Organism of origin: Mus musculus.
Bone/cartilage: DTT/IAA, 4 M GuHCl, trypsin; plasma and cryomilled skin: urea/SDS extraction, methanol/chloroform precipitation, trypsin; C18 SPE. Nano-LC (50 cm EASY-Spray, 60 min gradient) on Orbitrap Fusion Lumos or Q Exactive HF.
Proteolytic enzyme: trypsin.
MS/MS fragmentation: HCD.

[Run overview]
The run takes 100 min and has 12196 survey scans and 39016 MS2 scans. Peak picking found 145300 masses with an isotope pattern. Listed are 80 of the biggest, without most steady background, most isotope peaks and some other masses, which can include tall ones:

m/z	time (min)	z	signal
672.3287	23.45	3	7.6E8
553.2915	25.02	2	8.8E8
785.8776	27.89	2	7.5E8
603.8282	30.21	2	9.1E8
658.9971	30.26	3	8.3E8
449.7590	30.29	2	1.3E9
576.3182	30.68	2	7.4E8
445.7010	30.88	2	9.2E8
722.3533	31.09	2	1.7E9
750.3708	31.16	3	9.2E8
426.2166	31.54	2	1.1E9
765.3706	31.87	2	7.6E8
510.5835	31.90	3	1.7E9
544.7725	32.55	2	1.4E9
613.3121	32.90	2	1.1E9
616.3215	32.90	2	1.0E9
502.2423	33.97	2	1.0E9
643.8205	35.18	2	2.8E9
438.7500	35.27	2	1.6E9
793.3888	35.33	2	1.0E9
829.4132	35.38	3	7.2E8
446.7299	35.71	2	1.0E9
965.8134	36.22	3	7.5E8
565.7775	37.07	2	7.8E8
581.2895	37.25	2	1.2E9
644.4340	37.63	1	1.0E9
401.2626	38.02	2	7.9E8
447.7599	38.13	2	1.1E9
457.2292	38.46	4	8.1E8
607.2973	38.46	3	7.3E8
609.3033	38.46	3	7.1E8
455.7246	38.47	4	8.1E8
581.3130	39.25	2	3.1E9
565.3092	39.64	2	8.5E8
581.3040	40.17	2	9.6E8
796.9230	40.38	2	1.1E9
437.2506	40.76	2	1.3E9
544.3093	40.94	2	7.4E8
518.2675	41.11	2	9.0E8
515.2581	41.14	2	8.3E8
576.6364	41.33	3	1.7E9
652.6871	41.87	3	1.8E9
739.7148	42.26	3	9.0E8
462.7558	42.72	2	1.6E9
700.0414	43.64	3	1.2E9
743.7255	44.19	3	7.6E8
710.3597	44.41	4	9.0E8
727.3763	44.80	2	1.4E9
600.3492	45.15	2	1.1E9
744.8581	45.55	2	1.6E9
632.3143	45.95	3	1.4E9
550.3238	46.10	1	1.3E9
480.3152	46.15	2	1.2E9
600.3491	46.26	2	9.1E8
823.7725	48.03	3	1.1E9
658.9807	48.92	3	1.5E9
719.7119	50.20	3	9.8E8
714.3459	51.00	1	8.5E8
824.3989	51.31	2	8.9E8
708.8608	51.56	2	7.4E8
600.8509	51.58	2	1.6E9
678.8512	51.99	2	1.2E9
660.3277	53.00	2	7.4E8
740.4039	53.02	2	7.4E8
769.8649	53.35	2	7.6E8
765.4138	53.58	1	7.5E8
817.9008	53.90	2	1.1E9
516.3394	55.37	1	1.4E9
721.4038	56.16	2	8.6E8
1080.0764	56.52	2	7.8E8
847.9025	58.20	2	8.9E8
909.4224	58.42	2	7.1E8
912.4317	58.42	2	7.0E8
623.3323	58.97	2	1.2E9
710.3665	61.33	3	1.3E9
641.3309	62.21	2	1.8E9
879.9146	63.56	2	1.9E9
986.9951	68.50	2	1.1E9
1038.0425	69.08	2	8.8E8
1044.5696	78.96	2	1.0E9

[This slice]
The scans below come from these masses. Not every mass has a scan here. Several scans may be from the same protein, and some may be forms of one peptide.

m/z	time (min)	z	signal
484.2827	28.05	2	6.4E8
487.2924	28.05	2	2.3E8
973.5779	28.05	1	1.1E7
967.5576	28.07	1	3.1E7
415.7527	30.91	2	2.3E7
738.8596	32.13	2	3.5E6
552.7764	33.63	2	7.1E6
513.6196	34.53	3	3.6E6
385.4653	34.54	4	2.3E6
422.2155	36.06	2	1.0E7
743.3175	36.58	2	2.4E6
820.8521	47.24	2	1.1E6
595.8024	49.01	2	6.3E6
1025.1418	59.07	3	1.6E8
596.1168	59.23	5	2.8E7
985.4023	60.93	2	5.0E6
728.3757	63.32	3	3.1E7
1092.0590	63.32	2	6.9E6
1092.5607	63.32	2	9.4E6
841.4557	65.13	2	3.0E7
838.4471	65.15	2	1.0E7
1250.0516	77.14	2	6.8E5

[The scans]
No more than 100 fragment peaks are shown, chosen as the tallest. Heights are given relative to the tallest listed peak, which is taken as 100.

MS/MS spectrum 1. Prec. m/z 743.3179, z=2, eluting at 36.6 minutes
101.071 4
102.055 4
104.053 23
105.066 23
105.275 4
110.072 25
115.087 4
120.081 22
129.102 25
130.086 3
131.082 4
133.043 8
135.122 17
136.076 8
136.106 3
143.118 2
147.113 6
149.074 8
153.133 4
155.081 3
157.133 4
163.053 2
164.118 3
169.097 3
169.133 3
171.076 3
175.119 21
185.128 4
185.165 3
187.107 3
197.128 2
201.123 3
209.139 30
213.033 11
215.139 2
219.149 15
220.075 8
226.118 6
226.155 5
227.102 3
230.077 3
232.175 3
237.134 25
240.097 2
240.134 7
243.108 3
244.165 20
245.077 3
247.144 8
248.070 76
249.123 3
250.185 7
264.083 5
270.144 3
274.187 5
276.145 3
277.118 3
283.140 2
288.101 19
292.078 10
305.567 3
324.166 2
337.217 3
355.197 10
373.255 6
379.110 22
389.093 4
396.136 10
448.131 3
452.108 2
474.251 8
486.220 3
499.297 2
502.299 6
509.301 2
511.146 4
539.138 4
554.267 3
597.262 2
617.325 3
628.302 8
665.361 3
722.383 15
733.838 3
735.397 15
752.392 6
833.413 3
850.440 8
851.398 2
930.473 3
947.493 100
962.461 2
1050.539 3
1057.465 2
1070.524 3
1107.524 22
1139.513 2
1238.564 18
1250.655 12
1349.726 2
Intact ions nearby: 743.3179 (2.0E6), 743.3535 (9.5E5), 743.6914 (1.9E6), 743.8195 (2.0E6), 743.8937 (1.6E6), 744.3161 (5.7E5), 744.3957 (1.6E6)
Match: SC[Carbamidomethyl]MC[Carbamidomethyl]PQGYEVVR [99%]
Labelled peaks:
101.071,imm(Q)
102.055,imm(E)
104.053,imm(M)
133.043,imm(C(cam))
136.076,imm(Y)
175.119,y1
220.075,a2
226.118,int. PQ
248.070,b2
264.083,int. C[Carbamidomethyl]M-CO
274.187,y2
283.140,int. PQG
292.078,int. C[Carbamidomethyl]M
373.255,y3
379.110,b3
452.108,int. C[Carbamidomethyl]MC[Carbamidomethyl]
474.251,y8++
502.299,y4
511.146,a4
539.138,b4
554.267,y9++
665.361,y5
722.383,y6
833.413,y7-NH3
850.440,y7
930.473,y8-NH3
947.493,y8
1107.524,y9
1238.564,y10

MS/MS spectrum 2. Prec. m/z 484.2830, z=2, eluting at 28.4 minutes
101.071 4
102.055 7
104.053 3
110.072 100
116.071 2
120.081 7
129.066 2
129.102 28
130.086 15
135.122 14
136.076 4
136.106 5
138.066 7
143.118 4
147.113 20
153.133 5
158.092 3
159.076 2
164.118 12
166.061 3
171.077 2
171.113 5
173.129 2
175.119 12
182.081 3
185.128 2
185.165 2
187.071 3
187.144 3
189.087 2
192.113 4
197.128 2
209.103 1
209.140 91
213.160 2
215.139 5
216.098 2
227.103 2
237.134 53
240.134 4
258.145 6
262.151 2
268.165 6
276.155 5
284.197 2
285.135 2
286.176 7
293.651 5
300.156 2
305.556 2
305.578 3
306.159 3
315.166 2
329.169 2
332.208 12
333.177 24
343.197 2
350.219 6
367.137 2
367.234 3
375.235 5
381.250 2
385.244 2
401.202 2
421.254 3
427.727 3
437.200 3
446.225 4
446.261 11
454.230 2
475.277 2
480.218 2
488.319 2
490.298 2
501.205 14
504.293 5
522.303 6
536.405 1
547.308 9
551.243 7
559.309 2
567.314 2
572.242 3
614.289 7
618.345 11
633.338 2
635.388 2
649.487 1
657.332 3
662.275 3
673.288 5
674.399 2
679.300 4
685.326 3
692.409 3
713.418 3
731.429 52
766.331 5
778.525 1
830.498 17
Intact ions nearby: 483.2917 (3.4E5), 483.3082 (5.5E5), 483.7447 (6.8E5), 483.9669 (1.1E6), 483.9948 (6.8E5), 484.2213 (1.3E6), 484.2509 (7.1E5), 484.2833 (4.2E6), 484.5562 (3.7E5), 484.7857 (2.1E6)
Match: HVLATLGEK [99%]
Labelled peaks:
102.055,imm(E)
110.072,imm(H)
129.102,y1-H2O
130.086,y1-NH3
143.118,int. LG-CO
147.113,y1
159.076,int. GE-CO
171.113,int. LG
185.128,int. LA
185.165,int. VL-CO
187.071,int. GE
187.144,int. TL-CO
197.128,int. TL-H2O
209.140,a2
213.160,int. VL
215.139,int. TL
237.134,b2
258.145,y2-H2O
268.165,int. LAT-H2O
276.155,y2
284.197,int. VLA
286.176,int. LAT
300.156,int. LGE
315.166,y3-H2O
332.208,b3-H2O
333.177,y3
343.197,int. ATLG
350.219,b3
385.244,int. VLAT
401.202,int. TLGE
421.254,b4
446.261,y4
475.277,prec-H2O++
504.293,b5-H2O
522.303,b5
547.308,y5
618.345,y6
635.388,b6
674.399,b7-H2O
692.409,b7
713.418,y7-H2O
731.429,y7
830.498,y8

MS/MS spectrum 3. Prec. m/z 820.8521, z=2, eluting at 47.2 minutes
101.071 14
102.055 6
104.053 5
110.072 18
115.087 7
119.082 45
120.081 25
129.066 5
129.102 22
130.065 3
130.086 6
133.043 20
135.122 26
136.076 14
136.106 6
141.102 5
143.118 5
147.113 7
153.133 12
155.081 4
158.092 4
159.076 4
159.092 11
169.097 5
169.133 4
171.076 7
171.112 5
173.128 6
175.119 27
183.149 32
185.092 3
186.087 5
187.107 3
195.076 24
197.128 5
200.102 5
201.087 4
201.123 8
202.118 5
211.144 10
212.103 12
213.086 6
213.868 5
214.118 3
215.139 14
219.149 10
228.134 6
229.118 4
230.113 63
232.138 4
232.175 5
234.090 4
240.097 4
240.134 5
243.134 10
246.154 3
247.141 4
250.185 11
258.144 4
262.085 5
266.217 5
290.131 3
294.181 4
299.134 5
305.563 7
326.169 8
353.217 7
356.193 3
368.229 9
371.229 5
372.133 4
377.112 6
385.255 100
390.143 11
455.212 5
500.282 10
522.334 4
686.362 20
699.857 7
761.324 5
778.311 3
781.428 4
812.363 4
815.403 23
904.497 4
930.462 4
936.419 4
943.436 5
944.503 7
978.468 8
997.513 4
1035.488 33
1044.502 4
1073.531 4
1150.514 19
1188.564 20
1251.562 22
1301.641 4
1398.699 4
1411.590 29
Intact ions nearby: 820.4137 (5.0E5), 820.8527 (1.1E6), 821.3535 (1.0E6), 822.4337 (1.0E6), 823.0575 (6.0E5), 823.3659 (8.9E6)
Match: TQC[Carbamidomethyl]TDGYEWDPIR [99%]
Labelled peaks:
101.071,imm(Q)
102.055,imm(E)
133.043,imm(C(cam))
136.076,imm(Y)
158.092,y1-NH3
159.092,imm(W)
175.119,y1
183.149,int. PI-CO
202.118,a2
211.144,int. PI
212.103,b2-H2O
213.086,b2-NH3
230.113,b2
234.090,int. C[Carbamidomethyl]T-CO
262.085,int. C[Carbamidomethyl]T
326.169,int. DPI
368.229,y3-NH3
372.133,b3-H2O
377.112,int. C[Carbamidomethyl]TD
385.255,y3
390.143,b3
500.282,y4
686.362,y5
761.324,y12-H2O++
815.403,y6
978.468,y7
1035.488,y8
1150.514,y9
1251.562,y10
1411.590,y11

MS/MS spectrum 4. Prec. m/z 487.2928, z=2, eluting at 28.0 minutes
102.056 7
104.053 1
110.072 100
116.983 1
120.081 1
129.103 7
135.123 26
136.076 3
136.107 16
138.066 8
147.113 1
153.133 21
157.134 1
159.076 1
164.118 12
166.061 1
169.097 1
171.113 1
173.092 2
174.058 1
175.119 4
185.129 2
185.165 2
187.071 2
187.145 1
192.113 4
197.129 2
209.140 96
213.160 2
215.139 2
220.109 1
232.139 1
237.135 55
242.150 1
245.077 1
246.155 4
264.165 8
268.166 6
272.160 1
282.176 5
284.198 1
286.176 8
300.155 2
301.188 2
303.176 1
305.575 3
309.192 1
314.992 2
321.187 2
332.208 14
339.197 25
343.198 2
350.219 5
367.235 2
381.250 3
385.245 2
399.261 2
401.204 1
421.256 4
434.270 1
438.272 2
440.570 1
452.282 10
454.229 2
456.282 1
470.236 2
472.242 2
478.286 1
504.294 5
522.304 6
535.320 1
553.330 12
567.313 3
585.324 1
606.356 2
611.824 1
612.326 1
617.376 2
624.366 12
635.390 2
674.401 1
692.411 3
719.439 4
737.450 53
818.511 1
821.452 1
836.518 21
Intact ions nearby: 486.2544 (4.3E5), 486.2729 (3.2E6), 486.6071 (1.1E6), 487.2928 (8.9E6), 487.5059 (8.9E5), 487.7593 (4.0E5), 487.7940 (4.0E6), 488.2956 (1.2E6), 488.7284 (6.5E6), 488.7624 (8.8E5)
Relative to scan 2, this peptide measures about 6.02 Da heavier. Recurring here: scan 2's b2, b3, b4, b5, b6 and b7. Moved by the same mass: that scan's y1 to 153.133, y2 to 282.176, y3 to 339.197, y4 to 452.282, y5 to 553.330.
Match: HVLATLGEK[Label:13C(6)] [99%]
Labelled peaks:
102.056,imm(E)
110.072,imm(H)
135.123,y1-H2O
136.107,y1-NH3
153.133,y1
157.134,int. LA-CO
159.076,int. GE-CO
171.113,int. LG
173.092,int. AT
185.129,int. LA
185.165,int. VL-CO
187.071,int. GE
187.145,int. TL-CO
197.129,int. TL-H2O
209.140,a2
213.160,int. VL
215.139,int. TL
237.135,b2
264.165,y2-H2O
268.166,y5-H2O++
272.160,int. TLG
282.176,y2
284.198,int. VLA
286.176,int. LAT
300.155,int. LGE
309.192,b6-H2O++
321.187,y3-H2O
332.208,b3-H2O
339.197,y3
343.198,int. ATLG
350.219,b3
385.245,int. VLAT
399.261,int. LATL
401.204,int. TLGE
421.256,b4
434.270,y4-H2O
452.282,y4
478.286,prec-H2O++
504.294,b5-H2O
522.304,b5
535.320,y5-H2O
553.330,y5
606.356,y6-H2O
617.376,b6-H2O
624.366,y6
635.390,b6
674.401,b7-H2O
692.411,b7
719.439,y7-H2O
737.450,y7
818.511,y8-H2O
821.452,b8
836.518,y8

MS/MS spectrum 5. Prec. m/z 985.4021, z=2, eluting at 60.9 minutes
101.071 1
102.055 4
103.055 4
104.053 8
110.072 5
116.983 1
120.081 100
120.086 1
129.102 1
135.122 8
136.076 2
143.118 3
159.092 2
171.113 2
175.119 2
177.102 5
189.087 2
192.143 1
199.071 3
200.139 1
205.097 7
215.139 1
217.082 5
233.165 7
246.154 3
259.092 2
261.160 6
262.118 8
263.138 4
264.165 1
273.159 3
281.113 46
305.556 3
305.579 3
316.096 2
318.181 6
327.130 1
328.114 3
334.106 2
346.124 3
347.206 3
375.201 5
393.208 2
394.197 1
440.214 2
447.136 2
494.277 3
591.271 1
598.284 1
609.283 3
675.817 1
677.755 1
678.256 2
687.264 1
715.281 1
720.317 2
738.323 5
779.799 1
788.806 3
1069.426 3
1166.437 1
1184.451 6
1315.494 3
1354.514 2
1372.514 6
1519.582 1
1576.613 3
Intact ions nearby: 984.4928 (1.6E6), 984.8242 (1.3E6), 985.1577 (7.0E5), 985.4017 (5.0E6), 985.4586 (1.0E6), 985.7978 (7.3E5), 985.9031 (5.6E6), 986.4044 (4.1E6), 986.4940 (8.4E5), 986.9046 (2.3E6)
Match: K[Label:13C(6)]EESEESEDDMGFGLFD [99%]
Labelled peaks:
102.055,imm(E)
104.053,imm(M)
120.081,imm(F)
143.118,int. GL-CO
171.113,int. GL
177.102,int. GF-CO
189.087,int. ES-CO
199.071,int. ES-H2O
205.097,int. GF
217.082,int. ES
233.165,int. LF-CO
246.154,b2-H2O
259.092,int. EE
261.160,int. LF
262.118,int. GFG
264.165,b2
281.113,y2
318.181,int. FGL
328.114,int. EES-H2O
346.124,int. EES
375.201,b3-H2O
393.208,b3
394.197,y3
447.136,int. SEDD
591.271,b5-H2O
598.284,y5
609.283,b5
677.755,b12-H2O++
720.317,b6-H2O
738.323,b6
779.799,b14-H2O++
788.806,b14++
1069.426,b9
1166.437,b10-H2O
1184.451,b10
1315.494,b11
1354.514,b12-H2O
1372.514,b12
1519.582,b13
1576.613,b14

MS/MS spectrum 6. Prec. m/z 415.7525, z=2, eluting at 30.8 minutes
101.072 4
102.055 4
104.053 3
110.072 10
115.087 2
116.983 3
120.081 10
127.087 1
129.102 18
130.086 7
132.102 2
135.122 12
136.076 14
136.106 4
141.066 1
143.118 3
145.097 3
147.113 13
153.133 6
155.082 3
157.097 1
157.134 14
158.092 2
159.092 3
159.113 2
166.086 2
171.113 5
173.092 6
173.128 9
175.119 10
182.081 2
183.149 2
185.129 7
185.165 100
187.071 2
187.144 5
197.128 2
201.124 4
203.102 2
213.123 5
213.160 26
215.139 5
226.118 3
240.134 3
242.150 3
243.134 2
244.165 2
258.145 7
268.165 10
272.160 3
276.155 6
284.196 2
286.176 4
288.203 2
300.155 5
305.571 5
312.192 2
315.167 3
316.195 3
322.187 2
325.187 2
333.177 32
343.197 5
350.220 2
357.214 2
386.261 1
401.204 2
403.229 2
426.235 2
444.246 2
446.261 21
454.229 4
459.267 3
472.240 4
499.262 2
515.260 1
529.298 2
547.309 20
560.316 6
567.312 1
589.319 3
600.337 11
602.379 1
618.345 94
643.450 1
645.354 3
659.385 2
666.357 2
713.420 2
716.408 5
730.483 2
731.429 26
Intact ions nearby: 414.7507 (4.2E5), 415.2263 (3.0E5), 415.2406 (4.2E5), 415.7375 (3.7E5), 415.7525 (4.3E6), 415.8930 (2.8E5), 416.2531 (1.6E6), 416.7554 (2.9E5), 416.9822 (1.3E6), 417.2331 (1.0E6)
Against scan 2, the neutral mass is about 137.06 Da lighter. Recurring here: that scan's y1, y2, y3, y4, y5, y6 and y7. Moved by the same mass: that scan's b3 to 213.160 (b2 here), b4 to 284.196 (b3 here).
Match: VLATLGEK [99%]
Labelled peaks:
102.055,imm(E)
129.102,y1-H2O
130.086,y1-NH3
143.118,int. LG-CO
145.097,int. AT-CO
147.113,y1
155.082,int. AT-H2O
157.134,int. LA-CO
171.113,int. LG
173.092,int. AT
185.129,int. LA
185.165,a2
187.071,int. GE
187.144,int. TL-CO
197.128,int. TL-H2O
213.160,b2
215.139,int. TL
258.145,y2-H2O
268.165,int. LAT-H2O
272.160,int. TLG
276.155,y2
284.196,b3
286.176,int. LAT
300.155,int. LGE
315.167,y3-H2O
333.177,y3
343.197,int. ATLG
357.214,y7-H2O++
401.204,int. TLGE
446.261,y4
529.298,y5-H2O
547.309,y5
600.337,y6-H2O
618.345,y6
713.420,y7-H2O
731.429,y7

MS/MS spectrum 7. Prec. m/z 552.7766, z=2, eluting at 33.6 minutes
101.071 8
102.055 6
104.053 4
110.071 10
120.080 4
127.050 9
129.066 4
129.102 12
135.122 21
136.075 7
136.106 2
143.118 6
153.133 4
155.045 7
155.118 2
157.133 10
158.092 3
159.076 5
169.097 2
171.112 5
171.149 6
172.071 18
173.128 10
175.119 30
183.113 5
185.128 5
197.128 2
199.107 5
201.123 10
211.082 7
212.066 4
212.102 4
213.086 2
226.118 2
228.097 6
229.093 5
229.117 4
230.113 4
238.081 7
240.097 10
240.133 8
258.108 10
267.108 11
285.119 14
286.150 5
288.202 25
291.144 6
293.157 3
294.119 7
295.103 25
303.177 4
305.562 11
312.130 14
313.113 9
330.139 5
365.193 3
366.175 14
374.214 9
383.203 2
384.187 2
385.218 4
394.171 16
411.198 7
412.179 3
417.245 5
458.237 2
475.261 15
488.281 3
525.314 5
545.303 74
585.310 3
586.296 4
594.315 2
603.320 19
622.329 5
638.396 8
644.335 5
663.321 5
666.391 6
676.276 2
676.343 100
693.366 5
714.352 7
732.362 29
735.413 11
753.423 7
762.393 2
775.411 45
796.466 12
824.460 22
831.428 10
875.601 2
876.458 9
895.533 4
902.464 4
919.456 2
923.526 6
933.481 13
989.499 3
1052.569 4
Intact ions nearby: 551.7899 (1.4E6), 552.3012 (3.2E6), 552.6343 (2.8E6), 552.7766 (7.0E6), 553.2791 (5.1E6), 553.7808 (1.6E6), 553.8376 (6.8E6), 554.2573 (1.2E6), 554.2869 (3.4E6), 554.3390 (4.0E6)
Match: GNGTVMGAELR [50%]; alternatively GNGTVMGAEIR [50%]
The sequence fits with Ile and with Leu.
Labelled peaks (top candidate):
101.071,int. GA-CO
102.055,imm(E)
104.053,imm(M)
129.066,int. GA
155.045,b2-NH3
158.092,y1-NH3
159.076,int. GT
172.071,b2
173.128,int. TV-CO
175.119,y1
183.113,int. TV-H2O
201.123,int. TV
211.082,b3-H2O
212.066,b3-NH3
229.093,b3
240.097,int. GAE-H2O
258.108,int. GAE
288.202,y2
312.130,b4-H2O
313.113,b4-NH3
330.139,b4
411.198,b5-H2O
412.179,b5-NH3
417.245,y3
458.237,y9-H2O++
488.281,y4
545.303,y5
676.343,y6
775.411,y7
876.458,y8
933.481,y9

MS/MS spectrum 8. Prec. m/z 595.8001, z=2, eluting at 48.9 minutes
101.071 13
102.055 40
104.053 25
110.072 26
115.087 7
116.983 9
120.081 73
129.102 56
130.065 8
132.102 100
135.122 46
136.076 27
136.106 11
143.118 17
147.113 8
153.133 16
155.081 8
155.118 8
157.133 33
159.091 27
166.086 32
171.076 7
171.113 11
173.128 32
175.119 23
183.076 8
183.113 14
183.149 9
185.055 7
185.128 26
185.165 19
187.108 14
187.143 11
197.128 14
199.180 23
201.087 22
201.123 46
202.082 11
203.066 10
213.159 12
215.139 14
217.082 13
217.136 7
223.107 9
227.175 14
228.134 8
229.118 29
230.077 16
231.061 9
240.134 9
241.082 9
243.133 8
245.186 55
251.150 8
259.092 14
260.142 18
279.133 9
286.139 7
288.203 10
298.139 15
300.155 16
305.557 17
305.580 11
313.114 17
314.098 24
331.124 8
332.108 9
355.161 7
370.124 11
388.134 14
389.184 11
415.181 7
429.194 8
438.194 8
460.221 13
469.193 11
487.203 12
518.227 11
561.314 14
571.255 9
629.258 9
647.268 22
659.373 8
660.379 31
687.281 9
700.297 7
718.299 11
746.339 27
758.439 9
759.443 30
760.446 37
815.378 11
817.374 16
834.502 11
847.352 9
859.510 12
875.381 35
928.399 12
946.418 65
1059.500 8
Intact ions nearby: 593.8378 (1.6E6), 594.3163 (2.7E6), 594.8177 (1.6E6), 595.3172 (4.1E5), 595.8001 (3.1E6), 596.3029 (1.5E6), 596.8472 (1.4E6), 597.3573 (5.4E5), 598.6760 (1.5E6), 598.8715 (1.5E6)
Match: MKEEEVEALL [99%]
Labelled peaks:
102.055,imm(E)
104.053,imm(M)
132.102,y1
227.175,y2-H2O
245.186,y2
260.142,b2
300.155,int. VEA
370.124,int. EEE-H2O
388.134,int. EEE
389.184,b3
429.194,int. EVEA
438.194,b7++
487.203,int. EEEV
518.227,b4
629.258,b5-H2O
647.268,b5
746.339,b6
875.381,b7
928.399,b8-H2O
946.418,b8
1059.500,b9

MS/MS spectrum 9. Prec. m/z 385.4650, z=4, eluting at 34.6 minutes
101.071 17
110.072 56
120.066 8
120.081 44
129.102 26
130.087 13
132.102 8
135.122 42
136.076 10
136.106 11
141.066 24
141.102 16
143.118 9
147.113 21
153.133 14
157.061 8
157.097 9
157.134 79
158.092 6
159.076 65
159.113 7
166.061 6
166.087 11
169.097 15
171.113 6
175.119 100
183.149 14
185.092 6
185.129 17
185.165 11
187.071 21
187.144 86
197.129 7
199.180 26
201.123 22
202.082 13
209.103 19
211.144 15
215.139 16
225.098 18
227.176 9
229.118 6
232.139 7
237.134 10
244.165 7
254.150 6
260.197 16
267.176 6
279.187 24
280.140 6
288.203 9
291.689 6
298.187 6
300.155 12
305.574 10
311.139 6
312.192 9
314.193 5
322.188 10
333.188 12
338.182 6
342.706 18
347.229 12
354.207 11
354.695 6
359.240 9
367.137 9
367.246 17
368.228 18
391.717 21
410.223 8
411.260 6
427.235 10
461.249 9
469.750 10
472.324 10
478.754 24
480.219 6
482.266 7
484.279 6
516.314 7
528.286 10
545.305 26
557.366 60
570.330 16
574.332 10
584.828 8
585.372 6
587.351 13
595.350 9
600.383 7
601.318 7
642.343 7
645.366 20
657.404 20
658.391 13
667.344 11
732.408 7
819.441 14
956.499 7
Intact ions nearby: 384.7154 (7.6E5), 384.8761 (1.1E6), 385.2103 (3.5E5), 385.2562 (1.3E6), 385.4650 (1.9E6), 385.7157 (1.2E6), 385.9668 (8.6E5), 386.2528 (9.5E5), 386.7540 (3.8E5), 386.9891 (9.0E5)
Match: ALADLVHSHIQSNK[Label:13C(6)] [99%]
Labelled peaks:
101.071,imm(Q)
110.072,imm(H)
135.122,y1-H2O
136.106,y1-NH3
153.133,y1
157.134,a2
185.129,b2
267.176,y2
300.155,int. LAD
338.182,int. SHI
354.207,y3
410.223,y7++
469.750,y8-H2O++
478.754,y8++
482.266,y4
484.279,b5
528.286,y9++
584.828,y10++
595.350,y5
642.343,y11++
732.408,y6
819.441,y7
956.499,y8

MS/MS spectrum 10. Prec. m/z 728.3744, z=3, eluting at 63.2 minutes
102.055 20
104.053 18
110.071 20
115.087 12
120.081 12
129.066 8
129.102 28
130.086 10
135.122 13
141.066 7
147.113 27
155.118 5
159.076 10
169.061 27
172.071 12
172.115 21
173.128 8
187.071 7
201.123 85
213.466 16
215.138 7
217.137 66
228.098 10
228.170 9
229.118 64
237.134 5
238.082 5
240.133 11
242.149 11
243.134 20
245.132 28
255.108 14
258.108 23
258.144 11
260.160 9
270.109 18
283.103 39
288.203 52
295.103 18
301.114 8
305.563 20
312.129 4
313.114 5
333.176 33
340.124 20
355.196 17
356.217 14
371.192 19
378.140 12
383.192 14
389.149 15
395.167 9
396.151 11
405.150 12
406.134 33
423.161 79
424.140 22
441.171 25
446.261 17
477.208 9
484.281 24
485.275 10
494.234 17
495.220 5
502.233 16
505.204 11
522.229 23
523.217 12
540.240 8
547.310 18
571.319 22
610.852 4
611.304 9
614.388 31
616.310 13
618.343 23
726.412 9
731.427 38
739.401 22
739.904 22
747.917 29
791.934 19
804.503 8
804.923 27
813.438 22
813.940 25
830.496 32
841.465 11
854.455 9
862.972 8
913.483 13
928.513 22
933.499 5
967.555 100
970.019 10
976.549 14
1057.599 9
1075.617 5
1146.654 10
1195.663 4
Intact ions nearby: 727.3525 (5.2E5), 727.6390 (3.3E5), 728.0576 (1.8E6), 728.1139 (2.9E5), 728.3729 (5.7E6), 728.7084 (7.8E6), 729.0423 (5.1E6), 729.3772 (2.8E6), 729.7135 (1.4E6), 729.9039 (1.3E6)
Against scan 2, this peptide measures about 1215.55 Da heavier. Shared peaks include scan 2's y1, y3, y4, y5, y6, y7 and y8.
Match: EGNGTVMGAELR[Deamidated]HVLATLGEK [90%]
Labelled peaks:
102.055,a1
104.053,imm(M)
110.071,imm(H)
129.102,y1-H2O
130.086,y1-NH3
147.113,y1
159.076,a2
169.061,b2-H2O
187.071,b2
258.108,int. GAE
258.144,y2-H2O
283.103,b3-H2O
301.114,b3
333.176,y3
340.124,b4-H2O
371.192,int. GAEL
389.149,int. MGAE
441.171,b5-H2O
446.261,y4
484.281,y9++
540.240,b6-H2O
547.310,y5
610.852,y11-NH3++
618.343,y6
731.427,y7
739.401,y14-NH3++
739.904,y14-NH3++ isotope
747.917,y14++
804.923,y15-NH3++
813.438,y15++
813.940,y15++ isotope
830.496,y8
854.455,y16-NH3++
862.972,y16++
933.499,y18-NH3++
967.555,y9

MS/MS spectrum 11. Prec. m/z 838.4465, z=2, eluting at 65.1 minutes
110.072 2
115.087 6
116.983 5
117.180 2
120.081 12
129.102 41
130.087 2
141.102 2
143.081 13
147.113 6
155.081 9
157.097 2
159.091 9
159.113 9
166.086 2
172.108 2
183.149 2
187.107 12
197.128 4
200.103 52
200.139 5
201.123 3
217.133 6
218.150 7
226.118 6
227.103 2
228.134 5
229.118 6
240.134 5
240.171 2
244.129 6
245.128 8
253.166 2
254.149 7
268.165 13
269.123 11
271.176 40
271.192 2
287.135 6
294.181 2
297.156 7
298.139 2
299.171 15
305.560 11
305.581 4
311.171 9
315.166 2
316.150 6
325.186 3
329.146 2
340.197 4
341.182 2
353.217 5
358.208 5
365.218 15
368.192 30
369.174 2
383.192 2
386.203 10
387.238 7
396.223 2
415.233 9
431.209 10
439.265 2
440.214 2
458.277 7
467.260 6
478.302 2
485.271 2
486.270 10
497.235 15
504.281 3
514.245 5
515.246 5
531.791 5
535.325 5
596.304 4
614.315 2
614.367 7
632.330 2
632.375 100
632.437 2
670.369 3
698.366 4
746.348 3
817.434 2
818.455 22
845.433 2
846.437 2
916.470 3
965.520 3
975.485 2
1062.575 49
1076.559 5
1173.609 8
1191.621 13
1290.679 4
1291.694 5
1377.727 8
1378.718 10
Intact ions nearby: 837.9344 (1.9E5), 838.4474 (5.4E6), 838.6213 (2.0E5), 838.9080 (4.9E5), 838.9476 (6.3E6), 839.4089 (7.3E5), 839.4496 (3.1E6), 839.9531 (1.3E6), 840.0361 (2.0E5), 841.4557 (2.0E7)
Match: AAGVSVEPFWPGLFAK [99%]
Labelled peaks:
115.087,a2
120.081,imm(F)
129.102,y1-H2O
130.087,y1-NH3
143.081,b2
147.113,y1
155.081,int. PG
157.097,int. GV
159.091,imm(W)
159.113,int. VS-CO
172.108,a3
187.107,int. VS
200.103,b3
200.139,y2-H2O
201.123,y2-NH3
217.133,int. PF-CO
218.150,y2
226.118,int. GVS-H2O
227.103,int. EP
228.134,int. AGV
229.118,int. VE
244.129,int. GVS
245.128,int. PF
268.165,int. PGL
271.176,a4
298.139,int. SVE-H2O
299.171,b4
315.166,int. AGVS
316.150,int. SVE
358.208,a5
365.218,y3
368.192,b5-H2O
386.203,b5
415.233,int. PGLF
431.209,int. PFW
467.260,b6-H2O
478.302,y4
485.271,b6
486.270,int. PGLFA
531.791,y9++
535.325,y5
614.315,b7
632.375,y6
698.366,int. PFWPGL
818.455,y7
965.520,y8
1062.575,y9
1173.609,y10-H2O
1191.621,y10
1290.679,y11
1377.727,y12
1378.718,y12 isotope

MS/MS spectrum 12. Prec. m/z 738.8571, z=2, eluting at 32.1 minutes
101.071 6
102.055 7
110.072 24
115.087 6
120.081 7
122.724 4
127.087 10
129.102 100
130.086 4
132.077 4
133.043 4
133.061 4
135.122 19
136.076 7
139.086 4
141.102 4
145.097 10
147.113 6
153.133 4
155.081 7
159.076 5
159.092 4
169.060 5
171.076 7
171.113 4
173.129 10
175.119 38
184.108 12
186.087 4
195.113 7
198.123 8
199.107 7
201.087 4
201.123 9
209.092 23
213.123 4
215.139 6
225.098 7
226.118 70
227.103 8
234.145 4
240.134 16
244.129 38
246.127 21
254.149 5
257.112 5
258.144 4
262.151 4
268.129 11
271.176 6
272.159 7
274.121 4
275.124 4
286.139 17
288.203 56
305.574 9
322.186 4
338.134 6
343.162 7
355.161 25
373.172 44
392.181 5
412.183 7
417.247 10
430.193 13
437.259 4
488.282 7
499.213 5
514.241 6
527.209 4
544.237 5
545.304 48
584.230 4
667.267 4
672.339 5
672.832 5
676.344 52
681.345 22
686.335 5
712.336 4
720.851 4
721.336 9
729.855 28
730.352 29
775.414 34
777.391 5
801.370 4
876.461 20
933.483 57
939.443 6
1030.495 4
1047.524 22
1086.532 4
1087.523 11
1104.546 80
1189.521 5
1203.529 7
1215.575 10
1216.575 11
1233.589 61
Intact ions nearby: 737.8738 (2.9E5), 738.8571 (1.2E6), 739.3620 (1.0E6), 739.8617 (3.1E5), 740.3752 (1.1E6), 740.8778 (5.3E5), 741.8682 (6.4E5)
Match: DKEGNGTVMGAELR [50%]; alternatively DKEGNGTVMGAEIR [50%]
The sequence fits with Ile and with Leu.
Labelled peaks (top candidate):
102.055,imm(E)
159.076,int. GT
173.129,int. TV-CO
175.119,y1
201.087,int. AE
201.123,int. TV
226.118,b2-H2O
227.103,b2-NH3
240.134,int. KE-H2O
244.129,b2
258.144,int. KE
271.176,y2-NH3
288.203,y2
355.161,b3-H2O
373.172,b3
392.181,b8-H2O++
412.183,b4-H2O
417.247,y3
430.193,b4
488.282,y4
527.209,b5-NH3
544.237,b5
545.304,y5
584.230,b6-NH3
672.339,y13-H2O++
672.832,y13-NH3++
676.344,y6
681.345,y13++
729.855,prec-H2O++
730.352,prec-NH3++
775.414,y7
801.370,b8
876.461,y8
933.483,y9
1030.495,y10-NH3
1047.524,y10
1086.532,y11-H2O
1087.523,y11-NH3
1104.546,y11
1189.521,b12
1215.575,y12-H2O
1216.575,y12-H2O isotope
1233.589,y12

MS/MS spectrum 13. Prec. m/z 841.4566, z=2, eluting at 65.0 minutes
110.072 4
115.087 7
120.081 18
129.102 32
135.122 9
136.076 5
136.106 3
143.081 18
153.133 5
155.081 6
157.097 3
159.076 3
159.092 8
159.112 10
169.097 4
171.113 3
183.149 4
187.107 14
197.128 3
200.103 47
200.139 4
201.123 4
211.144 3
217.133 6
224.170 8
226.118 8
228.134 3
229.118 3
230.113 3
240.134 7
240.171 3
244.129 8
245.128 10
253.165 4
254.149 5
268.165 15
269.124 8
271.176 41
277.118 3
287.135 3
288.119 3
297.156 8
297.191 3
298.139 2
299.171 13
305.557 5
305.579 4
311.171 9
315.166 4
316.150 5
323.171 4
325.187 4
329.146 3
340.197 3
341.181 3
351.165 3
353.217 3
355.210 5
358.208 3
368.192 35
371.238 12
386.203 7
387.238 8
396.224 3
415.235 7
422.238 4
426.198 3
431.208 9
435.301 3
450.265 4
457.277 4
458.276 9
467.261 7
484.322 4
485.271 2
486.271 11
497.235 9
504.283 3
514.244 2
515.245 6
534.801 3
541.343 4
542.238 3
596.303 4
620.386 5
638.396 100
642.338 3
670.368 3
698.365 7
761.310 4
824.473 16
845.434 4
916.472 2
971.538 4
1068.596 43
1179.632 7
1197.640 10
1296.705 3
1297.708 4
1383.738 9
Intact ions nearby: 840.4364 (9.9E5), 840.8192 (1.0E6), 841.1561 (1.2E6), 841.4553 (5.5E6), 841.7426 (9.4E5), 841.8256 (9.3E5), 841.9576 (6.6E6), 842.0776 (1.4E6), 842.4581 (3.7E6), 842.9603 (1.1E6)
Relative to scan 11, this peptide measures about 6.02 Da heavier. Shared peaks include that scan's b2, b3, b4, b5 and b6. Moved by the same mass: scan 11's y1 to 153.133, y2 to 224.170, y3 to 371.238, y4 to 484.322, y5 to 541.343.
Match: AAGVSVEPFWPGLFAK[Label:13C(6)] [99%]
Labelled peaks:
115.087,a2
120.081,imm(F)
129.102,int. GV-CO
135.122,y1-H2O
136.106,y1-NH3
143.081,b2
153.133,y1
155.081,int. PG
157.097,int. GV
159.092,imm(W)
159.112,int. VS-CO
169.097,int. VS-H2O
171.113,int. GL
187.107,int. VS
200.103,b3
201.123,int. VE-CO
217.133,int. PF-CO
224.170,y2
226.118,int. GVS-H2O
228.134,int. AGV
229.118,int. VE
244.129,int. GVS
245.128,int. PF
268.165,int. PGL
271.176,a4
298.139,int. SVE-H2O
299.171,b4
315.166,int. AGVS
316.150,int. SVE
358.208,a5
368.192,b5-H2O
371.238,y3
386.203,b5
415.235,int. PGLF
431.208,int. PFW
457.277,a6
467.261,b6-H2O
484.322,y4
485.271,b6
486.271,y8++
534.801,y9++
541.343,y5
596.303,b7-H2O
638.396,y6
698.365,int. PFWPGL
824.473,y7
971.538,y8
1068.596,y9
1179.632,y10-H2O
1197.640,y10
1296.705,y11
1297.708,y11 isotope
1383.738,y12

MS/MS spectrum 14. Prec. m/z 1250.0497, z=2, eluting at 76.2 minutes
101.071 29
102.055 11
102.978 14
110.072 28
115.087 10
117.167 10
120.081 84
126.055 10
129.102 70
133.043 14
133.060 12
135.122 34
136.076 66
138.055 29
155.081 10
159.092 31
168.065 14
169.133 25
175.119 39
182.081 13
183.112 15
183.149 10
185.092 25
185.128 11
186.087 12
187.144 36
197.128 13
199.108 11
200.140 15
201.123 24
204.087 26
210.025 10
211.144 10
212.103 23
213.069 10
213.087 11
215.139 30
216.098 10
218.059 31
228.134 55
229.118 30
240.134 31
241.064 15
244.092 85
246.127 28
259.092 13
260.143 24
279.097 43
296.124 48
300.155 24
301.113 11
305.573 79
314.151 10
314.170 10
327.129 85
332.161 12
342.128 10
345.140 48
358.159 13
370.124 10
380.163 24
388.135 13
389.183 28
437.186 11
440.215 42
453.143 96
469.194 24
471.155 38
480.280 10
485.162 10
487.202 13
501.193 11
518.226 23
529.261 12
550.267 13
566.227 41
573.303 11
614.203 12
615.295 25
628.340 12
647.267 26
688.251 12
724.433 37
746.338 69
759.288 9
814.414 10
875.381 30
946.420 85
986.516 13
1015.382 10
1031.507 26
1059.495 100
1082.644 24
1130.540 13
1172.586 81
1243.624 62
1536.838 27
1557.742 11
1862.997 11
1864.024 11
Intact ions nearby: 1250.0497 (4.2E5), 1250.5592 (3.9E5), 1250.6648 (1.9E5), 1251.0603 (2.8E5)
Against scan 8, the neutral mass is about 1308.50 Da heavier. The peaks in common include scan 8's b2, b3, b4, b5, b6, b7, b8 and b9.
Match: MKEEEVEALLAGQEDSNGC[Carbamidomethyl]INY [99%]
Labelled peaks:
101.071,imm(Q)
102.055,imm(E)
133.043,imm(C(cam))
136.076,imm(Y)
182.081,y1
260.143,b2
279.097,y2-NH3
296.124,y2
300.155,int. VEA
314.170,int. EAL
358.159,int. EEV
370.124,int. EEE-H2O
388.135,int. EEE
389.183,b3
487.202,int. EEEV
518.226,b4
647.267,b5
746.338,b6
875.381,b7
946.420,b8
1031.507,a9
1059.495,b9
1172.586,b10
1243.624,b11
1557.742,b14

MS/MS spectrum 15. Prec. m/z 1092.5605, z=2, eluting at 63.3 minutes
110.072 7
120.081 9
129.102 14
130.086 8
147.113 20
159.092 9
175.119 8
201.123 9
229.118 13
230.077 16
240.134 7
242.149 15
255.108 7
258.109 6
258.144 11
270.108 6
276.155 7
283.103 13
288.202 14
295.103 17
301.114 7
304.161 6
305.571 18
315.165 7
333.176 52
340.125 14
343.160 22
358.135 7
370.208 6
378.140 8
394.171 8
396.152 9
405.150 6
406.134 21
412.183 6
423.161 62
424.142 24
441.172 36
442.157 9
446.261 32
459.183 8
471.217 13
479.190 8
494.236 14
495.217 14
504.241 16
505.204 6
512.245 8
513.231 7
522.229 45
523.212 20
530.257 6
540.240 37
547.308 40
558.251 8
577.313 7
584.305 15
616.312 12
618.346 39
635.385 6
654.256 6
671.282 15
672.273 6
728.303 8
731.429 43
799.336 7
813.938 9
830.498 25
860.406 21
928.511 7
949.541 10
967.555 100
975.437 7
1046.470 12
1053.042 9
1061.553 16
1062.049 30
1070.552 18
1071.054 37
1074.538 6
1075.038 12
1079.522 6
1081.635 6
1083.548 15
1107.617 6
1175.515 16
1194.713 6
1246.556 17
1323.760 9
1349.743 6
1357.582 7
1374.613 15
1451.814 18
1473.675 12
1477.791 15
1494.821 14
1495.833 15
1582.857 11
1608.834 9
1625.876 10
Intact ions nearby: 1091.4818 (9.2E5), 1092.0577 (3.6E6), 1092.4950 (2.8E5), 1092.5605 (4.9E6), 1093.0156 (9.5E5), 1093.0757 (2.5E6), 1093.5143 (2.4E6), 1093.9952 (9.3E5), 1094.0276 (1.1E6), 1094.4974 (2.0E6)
Match: EGNGTVMGAELRHVLATLGEK as its M+2 isotope [90%]
Labelled peaks:
110.072,imm(H)
129.102,y1-H2O
130.086,y1-NH3
147.113,y1
258.109,int. GAE
258.144,y2-H2O
276.155,y2
283.103,b3-H2O
301.114,b3
315.165,y3-H2O
333.176,y3
340.125,b4-H2O
358.135,b4
441.172,b5-H2O
442.157,b5-NH3
446.261,y4
459.183,b5
530.257,a6
540.240,b6-H2O
547.308,y5
558.251,b6
618.346,y6
671.282,b7-H2O
728.303,b8-H2O
731.429,y7
799.336,b9-H2O
830.498,y8
949.541,y9-H2O
967.555,y9

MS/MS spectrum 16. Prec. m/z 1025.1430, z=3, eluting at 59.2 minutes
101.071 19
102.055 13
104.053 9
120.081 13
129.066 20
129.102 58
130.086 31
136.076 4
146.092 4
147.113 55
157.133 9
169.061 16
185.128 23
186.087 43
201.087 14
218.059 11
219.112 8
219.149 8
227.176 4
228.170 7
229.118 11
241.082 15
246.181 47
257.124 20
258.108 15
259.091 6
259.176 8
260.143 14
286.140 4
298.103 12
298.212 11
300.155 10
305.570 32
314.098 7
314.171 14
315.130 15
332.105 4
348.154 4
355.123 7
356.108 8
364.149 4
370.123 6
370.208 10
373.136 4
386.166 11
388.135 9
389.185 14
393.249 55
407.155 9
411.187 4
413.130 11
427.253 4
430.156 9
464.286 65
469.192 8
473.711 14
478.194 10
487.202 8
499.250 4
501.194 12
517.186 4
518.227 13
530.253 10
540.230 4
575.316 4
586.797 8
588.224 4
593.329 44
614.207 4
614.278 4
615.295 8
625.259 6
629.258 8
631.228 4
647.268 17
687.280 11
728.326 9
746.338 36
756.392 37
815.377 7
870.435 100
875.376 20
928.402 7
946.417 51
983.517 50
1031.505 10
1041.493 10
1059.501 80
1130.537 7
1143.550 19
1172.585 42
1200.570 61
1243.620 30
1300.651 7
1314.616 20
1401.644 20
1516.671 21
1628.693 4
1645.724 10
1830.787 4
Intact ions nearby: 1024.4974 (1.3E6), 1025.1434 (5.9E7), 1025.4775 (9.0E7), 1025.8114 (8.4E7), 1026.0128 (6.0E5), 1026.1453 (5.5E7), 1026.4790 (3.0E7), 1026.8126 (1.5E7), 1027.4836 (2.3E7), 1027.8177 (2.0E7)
Against scan 14, the neutral mass is about 574.32 Da heavier. Shared peaks include that scan's b4, b5, b6, b7, b8, b9, b10 and b11. Moved by the same mass: scan 14's y1 to 756.392 (y6 here), y2 to 870.435 (y7 here).
Match: MKEEEVEALLAGQEDSNGC[Carbamidomethyl]INYEAFVK [99%]
Labelled peaks:
101.071,imm(Q)
102.055,imm(E)
104.053,imm(M)
120.081,imm(F)
129.066,int. AG
129.102,y1-H2O
130.086,y1-NH3
136.076,imm(Y)
147.113,y1
157.133,int. AL-CO
185.128,int. AL
186.087,int. GQ
201.087,int. EA
218.059,int. GC[Carbamidomethyl]
219.112,int. AF
227.176,int. LL
228.170,y2-H2O
229.118,int. EV
241.082,int. EE-H2O
246.181,y2
257.124,int. AGQ
258.108,int. QE
259.091,int. EE
260.143,b2
298.212,int. ALL
300.155,int. VEA
314.171,int. EAL
315.130,b5-H2O++
332.105,int. NGC[Carbamidomethyl]
348.154,int. EAF
355.123,int. QED-H2O
364.149,int. YEA
370.123,int. EEE-H2O
370.208,int. LAGQ
373.136,int. QED
386.166,int. AGQE
388.135,int. EEE
389.185,b3
393.249,y3
407.155,int. NYE
427.253,int. EALL
430.156,int. GQED
464.286,y4
473.711,b8++
478.194,int. NYEA
487.202,int. EEEV
518.227,b4
530.253,b9++
575.316,y5-H2O
586.797,b10++
593.329,y5
629.258,b5-H2O
647.268,b5
728.326,b6-H2O
746.338,b6
756.392,y6
870.435,y7
875.376,b7
928.402,b8-H2O
946.417,b8
983.517,y8
1031.505,a9
1041.493,b9-H2O
1059.501,b9
1143.550,y9
1172.585,b10
1200.570,y10
1243.620,b11
1300.651,b12
1314.616,y11
1401.644,y12
1516.671,y13
1628.693,y14-NH3
1645.724,y14
1830.787,y16

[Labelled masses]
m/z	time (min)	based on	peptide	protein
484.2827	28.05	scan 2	HVLATLGEK	Myl1 (or a close relative)
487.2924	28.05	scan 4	HVLATLGEK[Label:13C(6)]	Myl1 (or a close relative)
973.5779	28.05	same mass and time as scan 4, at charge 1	HVLATLGEK[Label:13C(6)]	Myl1 (or a close relative)
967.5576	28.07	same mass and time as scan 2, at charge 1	HVLATLGEK	Myl1 (or a close relative)
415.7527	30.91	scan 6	VLATLGEK	Myl1 (or a close relative)
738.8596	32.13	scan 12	DKEGNGTVMGAELR (I or L uncertain)	Myl1 (or a close relative)
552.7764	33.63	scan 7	GNGTVMGAELR (I or L uncertain)	Myl1 (or a close relative)
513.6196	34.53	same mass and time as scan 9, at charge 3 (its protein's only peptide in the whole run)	ALADLVHSHIQSNK[Label:13C(6)]	Fech (rests on one peptide)
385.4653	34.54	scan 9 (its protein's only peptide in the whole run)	ALADLVHSHIQSNK[Label:13C(6)]	Fech (rests on one peptide)
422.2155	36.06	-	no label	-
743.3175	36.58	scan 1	SC[Carbamidomethyl]MC[Carbamidomethyl]PQGYEVVR	Efemp1
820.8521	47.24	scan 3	TQC[Carbamidomethyl]TDGYEWDPIR	Efemp1
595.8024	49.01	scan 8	MKEEEVEALL	Myl1
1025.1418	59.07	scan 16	MKEEEVEALLAGQEDSNGC[Carbamidomethyl]INYEAFVK	Myl1
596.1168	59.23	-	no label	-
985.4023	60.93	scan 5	K[Label:13C(6)]EESEESEDDMGFGLFD	Rplp1
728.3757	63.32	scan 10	EGNGTVMGAELR[Deamidated]HVLATLGEK	Myl1
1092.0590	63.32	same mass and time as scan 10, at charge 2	EGNGTVMGAELR[Deamidated]HVLATLGEK	Myl1
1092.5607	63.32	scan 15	EGNGTVMGAELRHVLATLGEK as its M+2 isotope	Myl1
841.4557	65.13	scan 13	AAGVSVEPFWPGLFAK[Label:13C(6)]	Rplp1
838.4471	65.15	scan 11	AAGVSVEPFWPGLFAK	Rplp1
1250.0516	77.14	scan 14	MKEEEVEALLAGQEDSNGC[Carbamidomethyl]INY	Myl1

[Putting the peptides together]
- Scans 1 and 3: 2 peptides of EGF-containing fibulin-like extracellular matrix protein 1 (Efemp1, Q8BPB5). These scans cover residues 27-39 and 317-328 of its 493 residues.
- Scans 2, 4, 6, 7, 8, 10, 12, 14, 15 and 16: 8 peptides of Myosin light chain 1/3, skeletal muscle isoform (Myl1, P05977). These scans cover residues 134-183 of its 188 residues. 4 of the peptides could also come from a close relative.
- Scans 5, 11 and 13: 2 peptides of Large ribosomal subunit protein P1 (Rplp1, P47955). These scans cover residues 34-49 and 98-114 of its 114 residues.